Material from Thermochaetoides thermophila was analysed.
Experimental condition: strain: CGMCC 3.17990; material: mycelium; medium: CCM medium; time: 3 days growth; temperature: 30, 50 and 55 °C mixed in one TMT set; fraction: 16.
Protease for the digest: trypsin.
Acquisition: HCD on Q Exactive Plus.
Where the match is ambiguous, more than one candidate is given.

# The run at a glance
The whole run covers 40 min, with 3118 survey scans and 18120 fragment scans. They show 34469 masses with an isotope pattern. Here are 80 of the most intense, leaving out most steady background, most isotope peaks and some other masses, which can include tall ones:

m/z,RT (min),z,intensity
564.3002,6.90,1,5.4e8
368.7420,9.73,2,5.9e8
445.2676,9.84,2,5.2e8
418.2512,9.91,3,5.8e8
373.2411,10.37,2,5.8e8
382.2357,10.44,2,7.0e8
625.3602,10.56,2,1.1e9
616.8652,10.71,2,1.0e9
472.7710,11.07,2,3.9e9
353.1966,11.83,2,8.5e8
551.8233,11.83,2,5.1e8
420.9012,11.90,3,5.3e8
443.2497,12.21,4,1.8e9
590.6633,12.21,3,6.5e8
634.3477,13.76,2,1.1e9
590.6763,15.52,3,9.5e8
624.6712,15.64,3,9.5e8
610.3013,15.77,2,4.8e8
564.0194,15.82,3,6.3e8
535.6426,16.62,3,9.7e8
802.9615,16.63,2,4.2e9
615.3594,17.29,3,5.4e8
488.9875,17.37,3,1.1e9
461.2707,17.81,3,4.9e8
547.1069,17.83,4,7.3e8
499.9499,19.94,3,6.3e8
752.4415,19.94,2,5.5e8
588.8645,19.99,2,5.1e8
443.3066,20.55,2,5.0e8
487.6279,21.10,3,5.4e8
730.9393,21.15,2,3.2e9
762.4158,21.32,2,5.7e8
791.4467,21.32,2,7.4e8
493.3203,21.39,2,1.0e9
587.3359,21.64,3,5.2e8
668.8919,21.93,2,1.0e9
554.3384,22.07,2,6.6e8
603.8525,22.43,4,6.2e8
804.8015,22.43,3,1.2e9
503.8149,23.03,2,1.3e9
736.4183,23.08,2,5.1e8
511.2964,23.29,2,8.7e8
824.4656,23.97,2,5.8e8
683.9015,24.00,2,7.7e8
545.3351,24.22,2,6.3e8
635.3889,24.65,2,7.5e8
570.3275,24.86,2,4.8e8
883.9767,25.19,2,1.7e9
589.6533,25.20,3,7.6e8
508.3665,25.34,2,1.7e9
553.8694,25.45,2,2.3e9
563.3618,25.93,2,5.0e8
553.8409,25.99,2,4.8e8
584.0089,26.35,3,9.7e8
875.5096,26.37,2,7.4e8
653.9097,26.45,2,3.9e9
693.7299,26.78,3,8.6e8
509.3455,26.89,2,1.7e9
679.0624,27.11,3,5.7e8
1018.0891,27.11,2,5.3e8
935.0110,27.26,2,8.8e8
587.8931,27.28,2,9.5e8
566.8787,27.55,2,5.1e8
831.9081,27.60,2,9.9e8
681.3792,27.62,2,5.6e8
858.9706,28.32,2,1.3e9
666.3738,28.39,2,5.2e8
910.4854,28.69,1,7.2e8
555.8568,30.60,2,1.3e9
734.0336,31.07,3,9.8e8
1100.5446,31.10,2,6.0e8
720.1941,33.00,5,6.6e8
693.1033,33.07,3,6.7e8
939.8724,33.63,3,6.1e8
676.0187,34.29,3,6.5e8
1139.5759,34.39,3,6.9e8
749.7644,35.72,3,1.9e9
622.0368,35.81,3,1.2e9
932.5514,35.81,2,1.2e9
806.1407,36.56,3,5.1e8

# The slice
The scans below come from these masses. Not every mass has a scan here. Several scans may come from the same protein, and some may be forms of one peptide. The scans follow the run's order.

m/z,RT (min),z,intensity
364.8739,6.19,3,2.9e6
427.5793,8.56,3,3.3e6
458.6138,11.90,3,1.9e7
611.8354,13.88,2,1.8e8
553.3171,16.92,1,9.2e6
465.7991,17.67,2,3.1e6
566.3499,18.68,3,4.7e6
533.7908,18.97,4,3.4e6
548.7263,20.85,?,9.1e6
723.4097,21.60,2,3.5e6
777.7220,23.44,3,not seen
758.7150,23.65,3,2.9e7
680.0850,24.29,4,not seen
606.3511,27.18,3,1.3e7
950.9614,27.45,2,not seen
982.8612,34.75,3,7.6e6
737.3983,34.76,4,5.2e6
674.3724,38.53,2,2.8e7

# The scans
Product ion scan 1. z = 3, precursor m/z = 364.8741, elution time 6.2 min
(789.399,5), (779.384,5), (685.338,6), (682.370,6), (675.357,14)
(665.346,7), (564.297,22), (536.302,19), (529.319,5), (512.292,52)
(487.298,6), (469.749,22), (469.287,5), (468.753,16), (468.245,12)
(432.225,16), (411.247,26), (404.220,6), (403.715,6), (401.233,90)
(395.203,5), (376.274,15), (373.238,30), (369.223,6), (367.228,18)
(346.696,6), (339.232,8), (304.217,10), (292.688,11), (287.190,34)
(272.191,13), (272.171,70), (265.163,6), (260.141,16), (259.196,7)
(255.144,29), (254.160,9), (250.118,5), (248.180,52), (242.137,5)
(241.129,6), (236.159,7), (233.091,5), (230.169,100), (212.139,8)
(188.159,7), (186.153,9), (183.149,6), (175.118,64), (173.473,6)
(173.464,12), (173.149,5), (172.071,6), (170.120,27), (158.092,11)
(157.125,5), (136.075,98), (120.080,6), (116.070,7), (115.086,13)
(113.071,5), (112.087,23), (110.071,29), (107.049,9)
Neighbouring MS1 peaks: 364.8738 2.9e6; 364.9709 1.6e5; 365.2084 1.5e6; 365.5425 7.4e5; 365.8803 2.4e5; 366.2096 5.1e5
Suggested sequence: [+229.1629]-GNYTRPR [very high]
From: Polyadenylation factor subunit 2 (CTHT_0069460, G0SHB8, Chaetomium thermophilum)
Matched peaks:
(789.399,5) = y6-17, (779.384,5) = ?, (685.338,6) = ?, (682.370,6) = ?, (675.357,14) = y5-17
(665.346,7) = b4, (564.297,22) = b3, (536.302,19) = a3, (529.319,5) = y4, (512.292,52) = y4-17
(487.298,6) = ?, (469.749,22) = ?, (469.287,5) = ?, (468.753,16) = ?, (468.245,12) = ?
(432.225,16) = ?, (411.247,26) = y3-17, (404.220,6) = y6(2+) iso1, (403.715,6) = y6(2+), (401.233,90) = b2
(395.203,5) = y6-17(2+), (376.274,15) = ?, (373.238,30) = a2, (369.223,6) = ?, (367.228,18) = ?
(346.696,6) = y5(2+), (339.232,8) = ?, (304.217,10) = ?, (292.688,11) = ?, (287.190,34) = b1
(272.191,13) = ?, (272.171,70) = y2, (265.163,6) = y4(2+), (260.141,16) = ?, (259.196,7) = a1
(255.144,29) = y2-17, (254.160,9) = y2-18, (250.118,5) = ?, (248.180,52) = ?, (242.137,5) = ?
(241.129,6) = ?, (236.159,7) = ?, (233.091,5) = ?, (230.169,100) = intact tag, (212.139,8) = ?
(188.159,7) = ?, (186.153,9) = ?, (183.149,6) = ?, (175.118,64) = y1, (173.473,6) = ?
(173.464,12) = ?, (173.149,5) = ?, (172.071,6) = ?, (170.120,27) = ?, (158.092,11) = y1-17
(157.125,5) = ?, (136.075,98) = Y immonium, (120.080,6) = ?, (116.070,7) = ?, (115.086,13) = ?
(113.071,5) = ?, (112.087,23) = R-17 immonium, (110.071,29) = ?, (107.049,9) = ?

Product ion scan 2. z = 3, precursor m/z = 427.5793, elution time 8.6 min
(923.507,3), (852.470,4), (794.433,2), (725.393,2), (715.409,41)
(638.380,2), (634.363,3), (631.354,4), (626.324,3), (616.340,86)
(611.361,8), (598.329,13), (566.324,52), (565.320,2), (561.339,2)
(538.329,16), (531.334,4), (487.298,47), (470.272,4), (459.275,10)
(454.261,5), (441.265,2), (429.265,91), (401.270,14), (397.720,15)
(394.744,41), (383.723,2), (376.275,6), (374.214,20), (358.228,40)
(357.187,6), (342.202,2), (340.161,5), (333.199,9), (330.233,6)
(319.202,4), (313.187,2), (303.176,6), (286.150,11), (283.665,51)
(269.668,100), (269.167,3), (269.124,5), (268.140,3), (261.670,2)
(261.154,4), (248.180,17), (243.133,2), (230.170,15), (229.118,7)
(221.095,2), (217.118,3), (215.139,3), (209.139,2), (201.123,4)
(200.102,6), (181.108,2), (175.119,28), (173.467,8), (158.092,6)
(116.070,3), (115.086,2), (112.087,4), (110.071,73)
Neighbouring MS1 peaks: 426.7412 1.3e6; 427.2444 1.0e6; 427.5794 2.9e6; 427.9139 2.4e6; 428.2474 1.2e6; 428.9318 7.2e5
Suggested sequence: [+229.1629]-QAHVELAQR [very high]
From: DNA polymerase (CTHT_0028750, G0S7T5, Chaetomium thermophilum)
Matched peaks:
(923.507,3) = y8, (852.470,4) = y7, (794.433,2) = b5, (725.393,2) = ?, (715.409,41) = y6
(638.380,2) = ?, (634.363,3) = ?, (631.354,4) = ?, (626.324,3) = ?, (616.340,86) = y5
(611.361,8) = ?, (598.329,13) = y5-18, (566.324,52) = b3, (565.320,2) = ?, (561.339,2) = ?
(538.329,16) = a3, (531.334,4) = ?, (487.298,47) = y4, (470.272,4) = y4-17, (459.275,10) = ?
(454.261,5) = b6(2+), (441.265,2) = ?, (429.265,91) = b2, (401.270,14) = a2, (397.720,15) = b5(2+)
(394.744,41) = ?, (383.723,2) = ?, (376.275,6) = ?, (374.214,20) = y3, (358.228,40) = b1
(357.187,6) = y3-17, (342.202,2) = int VEL, (340.161,5) = ?, (333.199,9) = b4(2+), (330.233,6) = a1
(319.202,4) = ?, (313.187,2) = int LAQ, (303.176,6) = y2, (286.150,11) = y2-17, (283.665,51) = b3(2+)
(269.668,100) = ?, (269.167,3) = ?, (269.124,5) = ?, (268.140,3) = ?, (261.670,2) = ?
(261.154,4) = ?, (248.180,17) = ?, (243.133,2) = int EL, (230.170,15) = intact tag, (229.118,7) = int VE
(221.095,2) = ?, (217.118,3) = ?, (215.139,3) = int EL-28, (209.139,2) = ?, (201.123,4) = int VE-28
(200.102,6) = int AQ, (181.108,2) = ?, (175.119,28) = y1, (173.467,8) = ?, (158.092,6) = y1-17
(116.070,3) = ?, (115.086,2) = ?, (112.087,4) = R-17 immonium, (110.071,73) = H immonium

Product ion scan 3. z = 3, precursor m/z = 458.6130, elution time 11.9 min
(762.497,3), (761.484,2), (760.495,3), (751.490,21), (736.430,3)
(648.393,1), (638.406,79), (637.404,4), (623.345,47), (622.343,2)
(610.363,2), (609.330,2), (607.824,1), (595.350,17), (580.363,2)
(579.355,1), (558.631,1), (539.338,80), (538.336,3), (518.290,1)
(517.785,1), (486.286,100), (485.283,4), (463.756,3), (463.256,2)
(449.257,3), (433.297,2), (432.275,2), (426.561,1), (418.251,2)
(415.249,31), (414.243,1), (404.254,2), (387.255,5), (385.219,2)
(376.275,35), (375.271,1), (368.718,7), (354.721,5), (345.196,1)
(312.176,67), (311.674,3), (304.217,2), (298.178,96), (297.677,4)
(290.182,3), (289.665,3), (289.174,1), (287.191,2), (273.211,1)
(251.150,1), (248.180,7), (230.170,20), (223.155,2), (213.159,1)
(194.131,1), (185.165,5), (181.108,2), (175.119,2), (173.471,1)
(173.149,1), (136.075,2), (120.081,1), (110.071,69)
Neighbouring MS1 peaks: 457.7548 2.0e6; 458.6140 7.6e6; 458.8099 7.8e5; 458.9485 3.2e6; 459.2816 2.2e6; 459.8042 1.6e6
Suggested sequence: [+229.1629]-GQAHIVYK[+229.1629] [very high]
From: U2 small nuclear ribonucleoprotein B'-like protein (CTHT_0054050, G0SBL9, Chaetomium thermophilum)
Matched peaks:
(762.497,3) = ?, (761.484,2) = ?, (760.495,3) = ?, (751.490,21) = y4, (736.430,3) = b5
(648.393,1) = ?, (638.406,79) = y3, (637.404,4) = ?, (623.345,47) = b4, (622.343,2) = ?
(610.363,2) = ?, (609.330,2) = ?, (607.824,1) = ?, (595.350,17) = a4, (580.363,2) = ?
(579.355,1) = ?, (558.631,1) = ?, (539.338,80) = y2, (538.336,3) = ?, (518.290,1) = ?
(517.785,1) = ?, (486.286,100) = b3, (485.283,4) = ?, (463.756,3) = ?, (463.256,2) = ?
(449.257,3) = ?, (433.297,2) = ?, (432.275,2) = ?, (426.561,1) = ?, (418.251,2) = b6(2+)
(415.249,31) = b2, (414.243,1) = ?, (404.254,2) = ?, (387.255,5) = a2, (385.219,2) = ?
(376.275,35) = y1, (375.271,1) = ?, (368.718,7) = b5(2+), (354.721,5) = ?, (345.196,1) = ?
(312.176,67) = b4(2+), (311.674,3) = ?, (304.217,2) = ?, (298.178,96) = ?, (297.677,4) = ?
(290.182,3) = ?, (289.665,3) = ?, (289.174,1) = ?, (287.191,2) = b1, (273.211,1) = ?
(251.150,1) = int HI, (248.180,7) = ?, (230.170,20) = intact tag, (223.155,2) = int HI-28, (213.159,1) = int IV
(194.131,1) = ?, (185.165,5) = int IV-28, (181.108,2) = ?, (175.119,2) = ?, (173.471,1) = ?
(173.149,1) = ?, (136.075,2) = Y immonium, (120.081,1) = ?, (110.071,69) = H immonium

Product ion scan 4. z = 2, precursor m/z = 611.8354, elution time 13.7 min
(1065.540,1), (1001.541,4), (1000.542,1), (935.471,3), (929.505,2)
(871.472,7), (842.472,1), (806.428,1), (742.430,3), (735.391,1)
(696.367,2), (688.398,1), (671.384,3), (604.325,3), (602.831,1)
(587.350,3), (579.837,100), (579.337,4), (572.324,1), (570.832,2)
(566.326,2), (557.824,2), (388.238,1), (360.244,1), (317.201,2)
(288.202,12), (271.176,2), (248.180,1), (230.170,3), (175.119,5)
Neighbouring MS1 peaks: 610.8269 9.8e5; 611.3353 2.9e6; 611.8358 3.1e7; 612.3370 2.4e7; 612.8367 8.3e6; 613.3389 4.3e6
Suggested sequence: [+229.1629]-SAM[+15.9949]TVAELR [very high]
From: Probable alpha/beta-glucosidase agdC (CTHT_0050770, G0SD45, Chaetomium thermophilum)
Matched peaks:
(1065.540,1) = ?, (1001.541,4) = ?, (1000.542,1) = ?, (935.471,3) = b7, (929.505,2) = ?
(871.472,7) = b7-64, (842.472,1) = y8-64, (806.428,1) = b6, (742.430,3) = b6-64, (735.391,1) = b5
(696.367,2) = ?, (688.398,1) = y6, (671.384,3) = ?, (604.325,3) = ?, (602.831,1) = p-18(2+)
(587.350,3) = y5, (579.837,100) = p-64(2+), (579.337,4) = ?, (572.324,1) = b4-64, (570.832,2) = ?
(566.326,2) = ?, (557.824,2) = ?, (388.238,1) = b2, (360.244,1) = a2, (317.201,2) = b1
(288.202,12) = y2, (271.176,2) = y2-17, (248.180,1) = ?, (230.170,3) = intact tag, (175.119,5) = y1

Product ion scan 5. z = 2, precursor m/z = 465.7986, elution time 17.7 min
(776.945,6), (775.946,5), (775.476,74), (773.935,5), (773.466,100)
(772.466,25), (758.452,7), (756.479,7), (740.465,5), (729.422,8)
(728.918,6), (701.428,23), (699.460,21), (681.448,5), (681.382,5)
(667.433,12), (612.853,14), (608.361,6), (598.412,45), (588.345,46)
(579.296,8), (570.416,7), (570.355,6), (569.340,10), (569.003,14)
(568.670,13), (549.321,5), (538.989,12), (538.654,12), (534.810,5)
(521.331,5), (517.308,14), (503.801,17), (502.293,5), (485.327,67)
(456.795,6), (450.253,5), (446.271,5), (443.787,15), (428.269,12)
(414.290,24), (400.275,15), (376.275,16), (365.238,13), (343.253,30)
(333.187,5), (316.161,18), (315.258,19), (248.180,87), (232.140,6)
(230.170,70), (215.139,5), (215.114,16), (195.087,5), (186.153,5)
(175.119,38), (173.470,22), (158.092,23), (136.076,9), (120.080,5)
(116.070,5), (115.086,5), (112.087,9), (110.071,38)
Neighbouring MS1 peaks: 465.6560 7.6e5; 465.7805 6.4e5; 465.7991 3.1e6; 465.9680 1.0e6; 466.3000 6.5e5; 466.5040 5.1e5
Suggested sequence: [+229.1629]-LAAITGR [very high]
From: Mitochondrial GTPase mss1-like protein (CTHT_0061680, G0SFD7, Chaetomium thermophilum)
Matched peaks:
(776.945,6) = ?, (775.946,5) = ?, (775.476,74) = ?, (773.935,5) = ?, (773.466,100) = ?
(772.466,25) = ?, (758.452,7) = ?, (756.479,7) = b6, (740.465,5) = ?, (729.422,8) = ?
(728.918,6) = ?, (701.428,23) = ?, (699.460,21) = b5, (681.448,5) = b5-18, (681.382,5) = ?
(667.433,12) = ?, (612.853,14) = ?, (608.361,6) = ?, (598.412,45) = b4, (588.345,46) = y6
(579.296,8) = ?, (570.416,7) = a4, (570.355,6) = ?, (569.340,10) = ?, (569.003,14) = ?
(568.670,13) = ?, (549.321,5) = ?, (538.989,12) = ?, (538.654,12) = ?, (534.810,5) = ?
(521.331,5) = ?, (517.308,14) = y5, (503.801,17) = ?, (502.293,5) = ?, (485.327,67) = b3
(456.795,6) = p-18(2+), (450.253,5) = ?, (446.271,5) = y4, (443.787,15) = ?, (428.269,12) = ?
(414.290,24) = b2, (400.275,15) = ?, (376.275,16) = ?, (365.238,13) = ?, (343.253,30) = b1
(333.187,5) = y3, (316.161,18) = y3-17, (315.258,19) = a1, (248.180,87) = ?, (232.140,6) = y2
(230.170,70) = intact tag, (215.139,5) = ?, (215.114,16) = y2-17, (195.087,5) = ?, (186.153,5) = ?
(175.119,38) = y1, (173.470,22) = ?, (158.092,23) = y1-17, (136.076,9) = ?, (120.080,5) = ?
(116.070,5) = ?, (115.086,5) = ?, (112.087,9) = R-17 immonium, (110.071,38) = ?

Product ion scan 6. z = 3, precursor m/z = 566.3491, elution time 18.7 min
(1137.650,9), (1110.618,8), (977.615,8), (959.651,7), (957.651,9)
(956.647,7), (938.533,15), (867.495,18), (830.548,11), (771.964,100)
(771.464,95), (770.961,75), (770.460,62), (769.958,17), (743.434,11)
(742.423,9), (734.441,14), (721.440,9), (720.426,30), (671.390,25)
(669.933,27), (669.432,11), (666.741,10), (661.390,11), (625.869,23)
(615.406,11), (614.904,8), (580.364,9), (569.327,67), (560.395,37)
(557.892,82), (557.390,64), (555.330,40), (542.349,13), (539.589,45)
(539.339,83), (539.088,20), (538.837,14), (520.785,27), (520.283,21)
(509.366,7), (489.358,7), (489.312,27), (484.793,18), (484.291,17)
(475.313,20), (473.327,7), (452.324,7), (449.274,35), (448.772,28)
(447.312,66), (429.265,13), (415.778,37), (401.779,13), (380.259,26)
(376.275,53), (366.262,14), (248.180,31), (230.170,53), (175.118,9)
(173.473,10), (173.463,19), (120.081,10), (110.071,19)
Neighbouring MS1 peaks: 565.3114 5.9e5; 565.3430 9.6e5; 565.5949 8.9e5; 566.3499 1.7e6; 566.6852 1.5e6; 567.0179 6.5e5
Suggested sequence: [+229.1629]-K[+229.1629]TAAFC[+57.0215]IAK[+229.1629] [very high]
From: AP complex subunit beta (CTHT_0039490, G0S4A6, Chaetomium thermophilum)
Matched peaks:
(1137.650,9) = b6, (1110.618,8) = y8, (977.615,8) = b5, (959.651,7) = ?, (957.651,9) = ?
(956.647,7) = ?, (938.533,15) = y6, (867.495,18) = y5, (830.548,11) = b4, (771.964,100) = ?
(771.464,95) = ?, (770.961,75) = ?, (770.460,62) = ?, (769.958,17) = ?, (743.434,11) = ?
(742.423,9) = ?, (734.441,14) = ?, (721.440,9) = ?, (720.426,30) = y4, (671.390,25) = ?
(669.933,27) = ?, (669.432,11) = ?, (666.741,10) = ?, (661.390,11) = b8(2+), (625.869,23) = b7(2+)
(615.406,11) = ?, (614.904,8) = ?, (580.364,9) = ?, (569.327,67) = b6(2+), (560.395,37) = y3
(557.892,82) = ?, (557.390,64) = ?, (555.330,40) = ?, (542.349,13) = ?, (539.589,45) = ?
(539.339,83) = ?, (539.088,20) = ?, (538.837,14) = ?, (520.785,27) = ?, (520.283,21) = ?
(509.366,7) = ?, (489.358,7) = ?, (489.312,27) = b5(2+), (484.793,18) = ?, (484.291,17) = ?
(475.313,20) = ?, (473.327,7) = ?, (452.324,7) = ?, (449.274,35) = ?, (448.772,28) = ?
(447.312,66) = y2, (429.265,13) = ?, (415.778,37) = b4(2+), (401.779,13) = ?, (380.259,26) = b3(2+)
(376.275,53) = y1, (366.262,14) = ?, (248.180,31) = ?, (230.170,53) = intact tag, (175.118,9) = ?
(173.473,10) = ?, (173.463,19) = ?, (120.081,10) = F immonium, (110.071,19) = ?

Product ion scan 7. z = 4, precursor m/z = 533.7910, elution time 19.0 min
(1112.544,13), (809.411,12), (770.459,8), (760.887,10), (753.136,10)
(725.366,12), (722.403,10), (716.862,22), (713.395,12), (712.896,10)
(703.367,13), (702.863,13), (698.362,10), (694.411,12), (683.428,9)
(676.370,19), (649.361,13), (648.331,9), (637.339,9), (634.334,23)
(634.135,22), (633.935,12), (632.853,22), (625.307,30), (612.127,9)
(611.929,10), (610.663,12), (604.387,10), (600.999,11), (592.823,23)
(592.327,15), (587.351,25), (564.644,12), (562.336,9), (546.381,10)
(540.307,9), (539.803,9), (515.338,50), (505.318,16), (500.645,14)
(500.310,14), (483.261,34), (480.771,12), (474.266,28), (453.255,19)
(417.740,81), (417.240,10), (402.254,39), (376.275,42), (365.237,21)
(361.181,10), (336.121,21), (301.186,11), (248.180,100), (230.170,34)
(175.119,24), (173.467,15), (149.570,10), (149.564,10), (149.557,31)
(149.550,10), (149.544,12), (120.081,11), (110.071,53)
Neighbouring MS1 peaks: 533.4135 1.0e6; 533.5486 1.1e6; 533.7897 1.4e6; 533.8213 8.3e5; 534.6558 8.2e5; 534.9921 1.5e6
Suggested sequence: [+229.1629]-TAIPASIHC[+57.0215]DHLIIGER [very high]
From: Aconitate hydratase, mitochondrial (CTHT_0062780, G0SE79, Chaetomium thermophilum)
Matched peaks:
(1112.544,13) = y9, (809.411,12) = y14(2+), (770.459,8) = b6, (760.887,10) = y13(2+), (753.136,10) = ?
(725.366,12) = y12(2+), (722.403,10) = ?, (716.862,22) = b11(2+), (713.395,12) = ?, (712.896,10) = ?
(703.367,13) = ?, (702.863,13) = ?, (698.362,10) = ?, (694.411,12) = ?, (683.428,9) = b5
(676.370,19) = ?, (649.361,13) = ?, (648.331,9) = b10(2+), (637.339,9) = ?, (634.334,23) = ?
(634.135,22) = ?, (633.935,12) = ?, (632.853,22) = ?, (625.307,30) = y10(2+), (612.127,9) = ?
(611.929,10) = ?, (610.663,12) = ?, (604.387,10) = ?, (600.999,11) = ?, (592.823,23) = ?
(592.327,15) = ?, (587.351,25) = y5, (564.644,12) = ?, (562.336,9) = ?, (546.381,10) = ?
(540.307,9) = ?, (539.803,9) = ?, (515.338,50) = b3, (505.318,16) = ?, (500.645,14) = ?
(500.310,14) = ?, (483.261,34) = ?, (480.771,12) = ?, (474.266,28) = y4, (453.255,19) = ?
(417.740,81) = ?, (417.240,10) = ?, (402.254,39) = b2, (376.275,42) = ?, (365.237,21) = ?
(361.181,10) = y3, (336.121,21) = ?, (301.186,11) = ?, (248.180,100) = ?, (230.170,34) = intact tag
(175.119,24) = y1, (173.467,15) = ?, (149.570,10) = ?, (149.564,10) = ?, (149.557,31) = ?
(149.550,10) = ?, (149.544,12) = ?, (120.081,11) = ?, (110.071,53) = H immonium

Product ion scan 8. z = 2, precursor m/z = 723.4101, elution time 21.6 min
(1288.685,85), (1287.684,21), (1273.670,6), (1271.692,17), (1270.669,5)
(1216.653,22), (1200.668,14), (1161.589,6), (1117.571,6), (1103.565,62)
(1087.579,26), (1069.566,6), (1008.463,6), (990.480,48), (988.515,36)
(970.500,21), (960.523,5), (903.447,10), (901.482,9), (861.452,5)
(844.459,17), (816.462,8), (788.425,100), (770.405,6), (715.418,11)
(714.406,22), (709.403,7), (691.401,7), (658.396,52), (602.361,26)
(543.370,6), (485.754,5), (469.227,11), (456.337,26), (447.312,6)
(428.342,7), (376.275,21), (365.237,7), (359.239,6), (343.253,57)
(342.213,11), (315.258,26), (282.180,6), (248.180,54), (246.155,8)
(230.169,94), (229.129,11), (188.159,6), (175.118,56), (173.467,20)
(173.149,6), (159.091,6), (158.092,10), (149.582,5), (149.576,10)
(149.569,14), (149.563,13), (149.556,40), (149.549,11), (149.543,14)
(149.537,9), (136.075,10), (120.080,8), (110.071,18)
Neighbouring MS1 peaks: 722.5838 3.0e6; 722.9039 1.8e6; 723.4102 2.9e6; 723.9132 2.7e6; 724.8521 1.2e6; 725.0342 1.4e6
Suggested sequence: [+229.1629]-LISDGEGSVLAR [very high]
From: Siroheme synthase (CTHT_0064790, G0SG25, Chaetomium thermophilum)
Matched peaks:
(1288.685,85) = ?, (1287.684,21) = ?, (1273.670,6) = ?, (1271.692,17) = b11, (1270.669,5) = ?
(1216.653,22) = ?, (1200.668,14) = b10, (1161.589,6) = ?, (1117.571,6) = ?, (1103.565,62) = y11
(1087.579,26) = b9, (1069.566,6) = b9-18, (1008.463,6) = ?, (990.480,48) = y10, (988.515,36) = b8
(970.500,21) = b8-18, (960.523,5) = a8, (903.447,10) = y9, (901.482,9) = b7, (861.452,5) = ?
(844.459,17) = b6, (816.462,8) = a6, (788.425,100) = y8, (770.405,6) = ?, (715.418,11) = b5
(714.406,22) = p-18(2+), (709.403,7) = ?, (691.401,7) = ?, (658.396,52) = b4, (602.361,26) = y6
(543.370,6) = b3, (485.754,5) = ?, (469.227,11) = ?, (456.337,26) = b2, (447.312,6) = ?
(428.342,7) = a2, (376.275,21) = ?, (365.237,7) = ?, (359.239,6) = y3, (343.253,57) = b1
(342.213,11) = y3-17, (315.258,26) = a1, (282.180,6) = ?, (248.180,54) = ?, (246.155,8) = y2
(230.169,94) = intact tag, (229.129,11) = y2-17, (188.159,6) = ?, (175.118,56) = y1, (173.467,20) = ?
(173.149,6) = ?, (159.091,6) = ?, (158.092,10) = y1-17, (149.582,5) = ?, (149.576,10) = ?
(149.569,14) = ?, (149.563,13) = ?, (149.556,40) = ?, (149.549,11) = ?, (149.543,14) = ?
(149.537,9) = ?, (136.075,10) = ?, (120.080,8) = ?, (110.071,18) = ?

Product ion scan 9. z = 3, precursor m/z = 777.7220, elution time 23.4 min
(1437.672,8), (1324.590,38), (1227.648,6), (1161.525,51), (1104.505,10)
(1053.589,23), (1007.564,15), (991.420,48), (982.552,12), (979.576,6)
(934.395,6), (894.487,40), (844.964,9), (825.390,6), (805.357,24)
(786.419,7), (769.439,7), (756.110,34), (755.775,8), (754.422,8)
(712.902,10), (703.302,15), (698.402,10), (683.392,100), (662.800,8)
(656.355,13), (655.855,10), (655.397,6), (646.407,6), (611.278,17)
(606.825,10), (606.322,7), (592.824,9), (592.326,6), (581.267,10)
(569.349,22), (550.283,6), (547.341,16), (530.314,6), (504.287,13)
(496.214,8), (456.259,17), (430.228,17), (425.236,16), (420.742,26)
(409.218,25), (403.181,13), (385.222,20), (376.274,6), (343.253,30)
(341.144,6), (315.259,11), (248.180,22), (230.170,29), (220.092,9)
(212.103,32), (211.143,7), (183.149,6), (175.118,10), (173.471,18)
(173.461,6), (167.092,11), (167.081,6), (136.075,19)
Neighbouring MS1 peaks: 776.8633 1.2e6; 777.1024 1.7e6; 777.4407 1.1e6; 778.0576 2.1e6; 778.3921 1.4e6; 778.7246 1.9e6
Suggested sequence: [+229.1629]-LPENPNLYGLGEH[+57.0215]SDSFR [moderate]
From: Probable alpha/beta-glucosidase agdC (CTHT_0050770, G0SD45, Chaetomium thermophilum), if the peptide is right
Matched peaks:
(1437.672,8) = y12, (1324.590,38) = y11, (1227.648,6) = b9, (1161.525,51) = y10, (1104.505,10) = y9
(1053.589,23) = ?, (1007.564,15) = b7, (991.420,48) = y8, (982.552,12) = ?, (979.576,6) = a7
(934.395,6) = y7, (894.487,40) = b6, (844.964,9) = ?, (825.390,6) = ?, (805.357,24) = y6
(786.419,7) = ?, (769.439,7) = ?, (756.110,34) = ?, (755.775,8) = ?, (754.422,8) = ?
(712.902,10) = ?, (703.302,15) = ?, (698.402,10) = ?, (683.392,100) = b4, (662.800,8) = y11(2+)
(656.355,13) = ?, (655.855,10) = ?, (655.397,6) = a4, (646.407,6) = ?, (611.278,17) = y5
(606.825,10) = ?, (606.322,7) = ?, (592.824,9) = ?, (592.326,6) = ?, (581.267,10) = y10(2+)
(569.349,22) = b3, (550.283,6) = ?, (547.341,16) = ?, (530.314,6) = ?, (504.287,13) = ?
(496.214,8) = y8(2+), (456.259,17) = ?, (430.228,17) = ?, (425.236,16) = ?, (420.742,26) = ?
(409.218,25) = y3, (403.181,13) = y6(2+), (385.222,20) = ?, (376.274,6) = ?, (343.253,30) = b1
(341.144,6) = int PEN, (315.259,11) = a1, (248.180,22) = ?, (230.170,29) = intact tag, (220.092,9) = ?
(212.103,32) = int NP, (211.143,7) = ?, (183.149,6) = ?, (175.118,10) = y1, (173.471,18) = ?
(173.461,6) = ?, (167.092,11) = ?, (167.081,6) = ?, (136.075,19) = Y immonium

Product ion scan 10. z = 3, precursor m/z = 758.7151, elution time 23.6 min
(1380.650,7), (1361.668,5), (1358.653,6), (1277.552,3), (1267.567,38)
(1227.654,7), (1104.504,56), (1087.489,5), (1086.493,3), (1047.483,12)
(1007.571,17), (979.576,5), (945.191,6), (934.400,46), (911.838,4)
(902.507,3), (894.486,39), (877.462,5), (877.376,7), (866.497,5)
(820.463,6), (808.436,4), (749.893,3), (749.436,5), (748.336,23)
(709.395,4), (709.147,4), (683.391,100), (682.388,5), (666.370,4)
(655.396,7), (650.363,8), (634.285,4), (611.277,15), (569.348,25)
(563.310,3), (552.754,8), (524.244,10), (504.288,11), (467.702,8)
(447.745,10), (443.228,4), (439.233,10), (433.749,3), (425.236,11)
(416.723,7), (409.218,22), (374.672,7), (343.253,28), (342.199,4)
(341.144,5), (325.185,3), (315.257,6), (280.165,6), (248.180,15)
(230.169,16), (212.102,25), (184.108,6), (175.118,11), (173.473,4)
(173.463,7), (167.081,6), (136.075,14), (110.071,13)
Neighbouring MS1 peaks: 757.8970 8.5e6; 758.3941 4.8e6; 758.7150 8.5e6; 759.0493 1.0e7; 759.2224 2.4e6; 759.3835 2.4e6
Suggested sequence: [+229.1629]-LPENPNLYGLGEHSDSFR [very high]
From: Probable alpha/beta-glucosidase agdC (CTHT_0050770, G0SD45, Chaetomium thermophilum)
Matched peaks:
(1380.650,7) = y12, (1361.668,5) = ?, (1358.653,6) = ?, (1277.552,3) = ?, (1267.567,38) = y11
(1227.654,7) = b9, (1104.504,56) = y10, (1087.489,5) = ?, (1086.493,3) = y10-18, (1047.483,12) = y9
(1007.571,17) = b7, (979.576,5) = a7, (945.191,6) = ?, (934.400,46) = y8, (911.838,4) = ?
(902.507,3) = ?, (894.486,39) = b6, (877.462,5) = b6-17, (877.376,7) = y7, (866.497,5) = a6
(820.463,6) = ?, (808.436,4) = ?, (749.893,3) = ?, (749.436,5) = ?, (748.336,23) = y6
(709.395,4) = ?, (709.147,4) = ?, (683.391,100) = b4, (682.388,5) = ?, (666.370,4) = b4-17
(655.396,7) = a4, (650.363,8) = ?, (634.285,4) = y11(2+), (611.277,15) = y5, (569.348,25) = b3
(563.310,3) = ?, (552.754,8) = y10(2+), (524.244,10) = y4, (504.288,11) = ?, (467.702,8) = y8(2+)
(447.745,10) = ?, (443.228,4) = ?, (439.233,10) = ?, (433.749,3) = ?, (425.236,11) = ?
(416.723,7) = ?, (409.218,22) = y3, (374.672,7) = y6(2+), (343.253,28) = b1, (342.199,4) = ?
(341.144,5) = int PEN, (325.185,3) = int PNL, (315.257,6) = a1, (280.165,6) = ?, (248.180,15) = ?
(230.169,16) = intact tag, (212.102,25) = int NP, (184.108,6) = int NP-28, (175.118,11) = y1, (173.473,4) = ?
(173.463,7) = ?, (167.081,6) = ?, (136.075,14) = Y immonium, (110.071,13) = H immonium

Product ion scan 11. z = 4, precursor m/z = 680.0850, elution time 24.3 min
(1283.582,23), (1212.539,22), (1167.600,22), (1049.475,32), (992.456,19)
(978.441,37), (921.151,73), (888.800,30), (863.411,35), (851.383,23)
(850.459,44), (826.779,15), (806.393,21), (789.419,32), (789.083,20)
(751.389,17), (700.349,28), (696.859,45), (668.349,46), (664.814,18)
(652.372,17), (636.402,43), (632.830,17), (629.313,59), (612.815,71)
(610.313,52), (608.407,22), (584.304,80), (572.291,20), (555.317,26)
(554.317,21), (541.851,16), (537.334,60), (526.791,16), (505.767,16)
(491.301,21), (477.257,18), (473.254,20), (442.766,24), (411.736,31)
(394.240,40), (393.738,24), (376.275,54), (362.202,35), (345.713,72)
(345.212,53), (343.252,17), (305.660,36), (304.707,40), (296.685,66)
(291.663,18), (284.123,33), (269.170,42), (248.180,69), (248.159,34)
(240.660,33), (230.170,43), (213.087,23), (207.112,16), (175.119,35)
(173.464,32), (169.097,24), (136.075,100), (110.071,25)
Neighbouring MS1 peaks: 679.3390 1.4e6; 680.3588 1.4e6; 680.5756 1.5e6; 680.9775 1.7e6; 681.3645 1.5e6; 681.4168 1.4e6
Suggested sequence: [+229.1629]-QDHIVMVDPAVAYADYAPYH[+57.0215]R [moderate]
From: Probable alpha/beta-glucosidase agdC (CTHT_0050770, G0SD45, Chaetomium thermophilum), if the peptide is right
Matched peaks:
(1283.582,23) = y10, (1212.539,22) = y9, (1167.600,22) = b8, (1049.475,32) = y8, (992.456,19) = ?
(978.441,37) = y7, (921.151,73) = ?, (888.800,30) = ?, (863.411,35) = y6, (851.383,23) = ?
(850.459,44) = ?, (826.779,15) = ?, (806.393,21) = ?, (789.419,32) = ?, (789.083,20) = ?
(751.389,17) = ?, (700.349,28) = y5, (696.859,45) = ?, (668.349,46) = b10(2+), (664.814,18) = ?
(652.372,17) = ?, (636.402,43) = ?, (632.830,17) = b9(2+), (629.313,59) = y4, (612.815,71) = ?
(610.313,52) = b3, (608.407,22) = ?, (584.304,80) = b8(2+), (572.291,20) = ?, (555.317,26) = ?
(554.317,21) = ?, (541.851,16) = ?, (537.334,60) = ?, (526.791,16) = b7(2+), (505.767,16) = ?
(491.301,21) = ?, (477.257,18) = b6(2+), (473.254,20) = b2, (442.766,24) = ?, (411.736,31) = b5(2+)
(394.240,40) = ?, (393.738,24) = ?, (376.275,54) = ?, (362.202,35) = b4(2+), (345.713,72) = ?
(345.212,53) = ?, (343.252,17) = ?, (305.660,36) = b3(2+), (304.707,40) = ?, (296.685,66) = ?
(291.663,18) = ?, (284.123,33) = int DPA, (269.170,42) = ?, (248.180,69) = ?, (248.159,34) = ?
(240.660,33) = ?, (230.170,43) = intact tag, (213.087,23) = ?, (207.112,16) = ?, (175.119,35) = y1
(173.464,32) = ?, (169.097,24) = ?, (136.075,100) = Y immonium, (110.071,25) = H immonium

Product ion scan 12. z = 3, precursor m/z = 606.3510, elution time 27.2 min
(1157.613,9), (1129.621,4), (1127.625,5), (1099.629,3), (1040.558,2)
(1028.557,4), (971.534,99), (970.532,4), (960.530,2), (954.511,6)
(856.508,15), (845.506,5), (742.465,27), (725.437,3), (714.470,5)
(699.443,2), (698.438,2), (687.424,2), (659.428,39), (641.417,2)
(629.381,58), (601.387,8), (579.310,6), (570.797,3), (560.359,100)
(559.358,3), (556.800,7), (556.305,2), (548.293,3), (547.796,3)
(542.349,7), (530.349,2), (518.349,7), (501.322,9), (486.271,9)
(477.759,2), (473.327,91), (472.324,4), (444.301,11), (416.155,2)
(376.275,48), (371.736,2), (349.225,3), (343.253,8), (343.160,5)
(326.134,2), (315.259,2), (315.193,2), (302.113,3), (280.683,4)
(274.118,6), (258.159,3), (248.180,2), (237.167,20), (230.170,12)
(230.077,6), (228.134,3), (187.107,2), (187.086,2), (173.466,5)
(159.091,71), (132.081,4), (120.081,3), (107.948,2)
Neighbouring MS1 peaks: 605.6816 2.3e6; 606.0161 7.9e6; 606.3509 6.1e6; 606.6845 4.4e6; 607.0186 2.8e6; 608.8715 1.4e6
Suggested sequence: [+229.1629]-LTGQLNDWVSPK[+229.1629] as its M+1 isotope [very high]
From: Aconitate hydratase, mitochondrial (CTHT_0062780, G0SE79, Chaetomium thermophilum)
Matched peaks:
(1157.613,9) = b8, (1129.621,4) = a8, (1127.625,5) = ?, (1099.629,3) = ?, (1040.558,2) = ?
(1028.557,4) = ?, (971.534,99) = b7, (970.532,4) = ?, (960.530,2) = y6, (954.511,6) = b7-17
(856.508,15) = b6, (845.506,5) = y5, (742.465,27) = b5, (725.437,3) = b5-17, (714.470,5) = a5
(699.443,2) = ?, (698.438,2) = ?, (687.424,2) = ?, (659.428,39) = y4, (641.417,2) = y4-18
(629.381,58) = b4, (601.387,8) = a4, (579.310,6) = ?, (570.797,3) = ?, (560.359,100) = y3
(559.358,3) = ?, (556.800,7) = ?, (556.305,2) = ?, (548.293,3) = ?, (547.796,3) = ?
(542.349,7) = y3-18, (530.349,2) = ?, (518.349,7) = ?, (501.322,9) = b3, (486.271,9) = ?
(477.759,2) = ?, (473.327,91) = y2, (472.324,4) = ?, (444.301,11) = b2, (416.155,2) = int NDW
(376.275,48) = y1, (371.736,2) = ?, (349.225,3) = ?, (343.253,8) = b1, (343.160,5) = int LND
(326.134,2) = ?, (315.259,2) = a1, (315.193,2) = ?, (302.113,3) = int DW, (280.683,4) = y3(2+)
(274.118,6) = int DW-28, (258.159,3) = ?, (248.180,2) = ?, (237.167,20) = y2(2+), (230.170,12) = intact tag
(230.077,6) = int ND, (228.134,3) = int LN, (187.107,2) = int VS, (187.086,2) = ?, (173.466,5) = ?
(159.091,71) = W immonium, (132.081,4) = ?, (120.081,3) = ?, (107.948,2) = ?

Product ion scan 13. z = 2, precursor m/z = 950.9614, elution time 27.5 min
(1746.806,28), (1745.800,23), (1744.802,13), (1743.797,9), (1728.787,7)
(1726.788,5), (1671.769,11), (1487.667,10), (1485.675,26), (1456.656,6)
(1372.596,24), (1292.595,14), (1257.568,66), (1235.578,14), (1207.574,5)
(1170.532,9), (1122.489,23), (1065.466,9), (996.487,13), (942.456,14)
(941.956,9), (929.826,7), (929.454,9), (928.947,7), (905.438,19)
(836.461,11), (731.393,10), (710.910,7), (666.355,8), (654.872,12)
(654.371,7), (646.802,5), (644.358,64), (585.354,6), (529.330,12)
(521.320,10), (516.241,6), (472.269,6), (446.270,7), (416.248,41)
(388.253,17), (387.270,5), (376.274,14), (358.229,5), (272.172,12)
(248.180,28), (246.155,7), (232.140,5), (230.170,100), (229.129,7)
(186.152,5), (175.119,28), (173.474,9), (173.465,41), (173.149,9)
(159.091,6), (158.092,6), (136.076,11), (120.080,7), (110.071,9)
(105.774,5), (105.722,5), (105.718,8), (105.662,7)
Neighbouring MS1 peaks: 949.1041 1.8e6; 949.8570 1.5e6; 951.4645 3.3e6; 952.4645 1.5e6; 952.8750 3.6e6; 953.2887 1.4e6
Suggested sequence: no confident match

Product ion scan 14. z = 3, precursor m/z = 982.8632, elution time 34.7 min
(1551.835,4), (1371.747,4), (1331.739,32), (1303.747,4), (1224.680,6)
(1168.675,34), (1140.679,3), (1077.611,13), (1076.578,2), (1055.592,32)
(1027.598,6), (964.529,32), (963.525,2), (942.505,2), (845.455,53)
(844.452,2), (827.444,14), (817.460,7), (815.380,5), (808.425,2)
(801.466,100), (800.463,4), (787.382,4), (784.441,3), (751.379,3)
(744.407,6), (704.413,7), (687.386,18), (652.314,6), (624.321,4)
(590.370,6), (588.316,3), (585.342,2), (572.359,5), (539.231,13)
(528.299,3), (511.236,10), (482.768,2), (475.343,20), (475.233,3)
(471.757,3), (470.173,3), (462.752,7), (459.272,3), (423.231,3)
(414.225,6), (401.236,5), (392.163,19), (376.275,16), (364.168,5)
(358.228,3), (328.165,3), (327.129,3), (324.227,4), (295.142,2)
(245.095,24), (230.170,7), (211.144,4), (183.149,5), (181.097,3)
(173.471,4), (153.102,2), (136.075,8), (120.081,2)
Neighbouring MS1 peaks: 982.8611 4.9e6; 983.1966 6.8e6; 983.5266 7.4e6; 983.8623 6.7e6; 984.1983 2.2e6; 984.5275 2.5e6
Suggested sequence: [+229.1629]-QTLDGTPILYPM[+15.9949]FFLYPNDVK[+229.1629] [very high]
From: Probable alpha/beta-glucosidase agdC (CTHT_0050770, G0SD45, Chaetomium thermophilum)
Matched peaks:
(1551.835,4) = y11-64, (1371.747,4) = y9, (1331.739,32) = b10, (1303.747,4) = a10, (1224.680,6) = y8
(1168.675,34) = b9, (1140.679,3) = a9, (1077.611,13) = y7, (1076.578,2) = ?, (1055.592,32) = b8
(1027.598,6) = a8, (964.529,32) = y6, (963.525,2) = ?, (942.505,2) = b7, (845.455,53) = b6
(844.452,2) = ?, (827.444,14) = b6-18, (817.460,7) = a6, (815.380,5) = int PM[+15.9949]FFLY, (808.425,2) = y11(2+)
(801.466,100) = y5, (800.463,4) = ?, (787.382,4) = ?, (784.441,3) = y5-17, (751.379,3) = y10-17(2+)
(744.407,6) = b5, (704.413,7) = y4, (687.386,18) = b4, (652.314,6) = int PM[+15.9949]FFL, (624.321,4) = ?
(590.370,6) = y3, (588.316,3) = ?, (585.342,2) = ?, (572.359,5) = b3, (539.231,13) = int PM[+15.9949]FF
(528.299,3) = ?, (511.236,10) = ?, (482.768,2) = y6(2+), (475.343,20) = y2, (475.233,3) = ?
(471.757,3) = ?, (470.173,3) = ?, (462.752,7) = ?, (459.272,3) = b2, (423.231,3) = ?
(414.225,6) = ?, (401.236,5) = y5(2+), (392.163,19) = int PM[+15.9949]F, (376.275,16) = y1, (364.168,5) = ?
(358.228,3) = b1, (328.165,3) = ?, (327.129,3) = int PND, (324.227,4) = int PIL, (295.142,2) = int FF
(245.095,24) = int PM[+15.9949], (230.170,7) = intact tag, (211.144,4) = int PI, (183.149,5) = int PI-28, (181.097,3) = ?
(173.471,4) = ?, (153.102,2) = ?, (136.075,8) = Y immonium, (120.081,2) = F immonium

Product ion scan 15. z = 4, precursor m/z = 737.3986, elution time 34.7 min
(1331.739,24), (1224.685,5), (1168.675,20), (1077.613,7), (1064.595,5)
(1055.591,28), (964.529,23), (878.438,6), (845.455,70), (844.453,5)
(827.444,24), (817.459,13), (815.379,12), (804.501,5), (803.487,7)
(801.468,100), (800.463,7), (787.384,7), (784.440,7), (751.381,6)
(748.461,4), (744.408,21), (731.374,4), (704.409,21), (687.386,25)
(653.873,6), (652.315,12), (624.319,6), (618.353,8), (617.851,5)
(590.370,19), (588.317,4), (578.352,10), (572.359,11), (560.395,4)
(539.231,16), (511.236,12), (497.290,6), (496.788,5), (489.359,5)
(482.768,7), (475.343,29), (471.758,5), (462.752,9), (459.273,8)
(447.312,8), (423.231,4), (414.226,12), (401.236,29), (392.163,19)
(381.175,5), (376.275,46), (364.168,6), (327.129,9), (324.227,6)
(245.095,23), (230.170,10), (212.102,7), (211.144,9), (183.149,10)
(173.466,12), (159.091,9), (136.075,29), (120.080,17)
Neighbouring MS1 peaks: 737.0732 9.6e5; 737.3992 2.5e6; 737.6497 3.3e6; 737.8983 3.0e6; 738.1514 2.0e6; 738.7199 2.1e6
The same neutral mass as scan 14, in a different charge state and at about the same time. Shared peaks include that scan's y3, y4, y5, y5(2+), y6, y6(2+), y7 and y8.
Suggested sequence: [+229.1629]-QTLDGTPILYPM[+15.9949]FFLYPNDVK[+229.1629] [very high]
From: Probable alpha/beta-glucosidase agdC (CTHT_0050770, G0SD45, Chaetomium thermophilum)
Matched peaks:
(1331.739,24) = b10, (1224.685,5) = y8, (1168.675,20) = b9, (1077.613,7) = y7, (1064.595,5) = ?
(1055.591,28) = b8, (964.529,23) = y6, (878.438,6) = ?, (845.455,70) = b6, (844.453,5) = ?
(827.444,24) = b6-18, (817.459,13) = a6, (815.379,12) = int PM[+15.9949]FFLY, (804.501,5) = ?, (803.487,7) = ?
(801.468,100) = y5, (800.463,7) = ?, (787.384,7) = ?, (784.440,7) = y5-17, (751.381,6) = y10-17(2+)
(748.461,4) = ?, (744.408,21) = b5, (731.374,4) = int PILYPM[+15.9949], (704.409,21) = y4, (687.386,25) = b4
(653.873,6) = ?, (652.315,12) = int PM[+15.9949]FFL, (624.319,6) = ?, (618.353,8) = ?, (617.851,5) = ?
(590.370,19) = y3, (588.317,4) = ?, (578.352,10) = ?, (572.359,11) = b3, (560.395,4) = ?
(539.231,16) = int PM[+15.9949]FF, (511.236,12) = ?, (497.290,6) = ?, (496.788,5) = ?, (489.359,5) = ?
(482.768,7) = y6(2+), (475.343,29) = y2, (471.758,5) = ?, (462.752,9) = ?, (459.273,8) = b2
(447.312,8) = ?, (423.231,4) = ?, (414.226,12) = ?, (401.236,29) = y5(2+), (392.163,19) = int PM[+15.9949]F
(381.175,5) = ?, (376.275,46) = y1, (364.168,6) = ?, (327.129,9) = int PND, (324.227,6) = int PIL
(245.095,23) = int PM[+15.9949], (230.170,10) = intact tag, (212.102,7) = int PN, (211.144,9) = int PI, (183.149,10) = int PI-28
(173.466,12) = ?, (159.091,9) = ?, (136.075,29) = Y immonium, (120.080,17) = F immonium

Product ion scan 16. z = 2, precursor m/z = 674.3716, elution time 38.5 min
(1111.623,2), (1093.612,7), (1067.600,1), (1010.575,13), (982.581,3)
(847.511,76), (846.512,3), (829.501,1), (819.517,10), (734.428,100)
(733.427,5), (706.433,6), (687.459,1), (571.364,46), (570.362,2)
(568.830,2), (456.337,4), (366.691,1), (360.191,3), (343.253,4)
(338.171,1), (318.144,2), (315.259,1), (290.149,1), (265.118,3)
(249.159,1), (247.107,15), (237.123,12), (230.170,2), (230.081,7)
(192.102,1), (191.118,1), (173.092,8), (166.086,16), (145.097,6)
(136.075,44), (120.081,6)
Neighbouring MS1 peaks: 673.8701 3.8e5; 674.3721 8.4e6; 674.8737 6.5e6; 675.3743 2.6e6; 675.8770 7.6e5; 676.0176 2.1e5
Suggested sequence: [+229.1629]-LLDYIYTAF [very high]
From: Probable alpha/beta-glucosidase agdC (CTHT_0050770, G0SD45, Chaetomium thermophilum)
Matched peaks:
(1111.623,2) = b7, (1093.612,7) = b7-18, (1067.600,1) = ?, (1010.575,13) = b6, (982.581,3) = a6
(847.511,76) = b5, (846.512,3) = ?, (829.501,1) = b5-18, (819.517,10) = a5, (734.428,100) = b4
(733.427,5) = ?, (706.433,6) = a4, (687.459,1) = ?, (571.364,46) = b3, (570.362,2) = ?
(568.830,2) = ?, (456.337,4) = b2, (366.691,1) = ?, (360.191,3) = ?, (343.253,4) = b1
(338.171,1) = y3, (318.144,2) = ?, (315.259,1) = a1, (290.149,1) = ?, (265.118,3) = int YT
(249.159,1) = ?, (247.107,15) = int YT-18, (237.123,12) = y2, (230.170,2) = intact tag, (230.081,7) = ?
(192.102,1) = ?, (191.118,1) = ?, (173.092,8) = int TA, (166.086,16) = y1, (145.097,6) = int TA-28
(136.075,44) = Y immonium, (120.081,6) = F immonium

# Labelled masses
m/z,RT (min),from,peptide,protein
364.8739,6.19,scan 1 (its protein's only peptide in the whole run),[+229.1629]-GNYTRPR,Polyadenylation factor subunit 2 (G0SHB8) (rests on one peptide)
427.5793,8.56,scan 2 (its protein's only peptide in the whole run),[+229.1629]-QAHVELAQR,DNA polymerase (G0S7T5) (rests on one peptide)
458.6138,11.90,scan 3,[+229.1629]-GQAHIVYK[+229.1629],U2 small nuclear ribonucleoprotein B'-like protein (G0SBL9)
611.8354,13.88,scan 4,[+229.1629]-SAM[+15.9949]TVAELR,Probable alpha/beta-glucosidase agdC (G0SD45)
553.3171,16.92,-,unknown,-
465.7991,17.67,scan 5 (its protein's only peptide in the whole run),[+229.1629]-LAAITGR,Mitochondrial GTPase mss1-like protein (G0SFD7) (rests on one peptide)
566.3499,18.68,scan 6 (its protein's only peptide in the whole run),[+229.1629]-K[+229.1629]TAAFC[+57.0215]IAK[+229.1629],AP complex subunit beta (G0S4A6) (rests on one peptide)
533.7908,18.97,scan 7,[+229.1629]-TAIPASIHC[+57.0215]DHLIIGER,"Aconitate hydratase, mitochondrial (G0SE79)"
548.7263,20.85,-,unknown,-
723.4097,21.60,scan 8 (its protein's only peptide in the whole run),[+229.1629]-LISDGEGSVLAR,Siroheme synthase (G0SG25) (rests on one peptide)
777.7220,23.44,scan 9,[+229.1629]-LPENPNLYGLGEH[+57.0215]SDSFR (uncertain),"Probable alpha/beta-glucosidase agdC (G0SD45), if the peptide is right"
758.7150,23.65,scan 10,[+229.1629]-LPENPNLYGLGEHSDSFR,Probable alpha/beta-glucosidase agdC (G0SD45)
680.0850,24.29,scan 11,[+229.1629]-QDHIVMVDPAVAYADYAPYH[+57.0215]R (uncertain),"Probable alpha/beta-glucosidase agdC (G0SD45), if the peptide is right"
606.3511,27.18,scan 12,[+229.1629]-LTGQLNDWVSPK[+229.1629] as its M+1 isotope,"Aconitate hydratase, mitochondrial (G0SE79)"
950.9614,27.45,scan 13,unknown,-
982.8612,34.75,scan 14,[+229.1629]-QTLDGTPILYPM[+15.9949]FFLYPNDVK[+229.1629],Probable alpha/beta-glucosidase agdC (G0SD45)
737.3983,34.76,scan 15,[+229.1629]-QTLDGTPILYPM[+15.9949]FFLYPNDVK[+229.1629],Probable alpha/beta-glucosidase agdC (G0SD45)
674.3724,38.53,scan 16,[+229.1629]-LLDYIYTAF,Probable alpha/beta-glucosidase agdC (G0SD45)

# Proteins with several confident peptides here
- Scans 4, 10, 14, 15 and 16: 4 peptides of Probable alpha/beta-glucosidase agdC (CTHT_0050770, G0SD45, Chaetomium thermophilum). These scans cover residues 165-182, 710-718, 721-741 and 819-827 of its 926 residues. Scans 9 and 11 may belong here too.
- Scans 7 and 12: 2 peptides of Aconitate hydratase, mitochondrial (CTHT_0062780, G0SE79, Chaetomium thermophilum). These scans cover residues 128-144 and 244-255 of its 812 residues.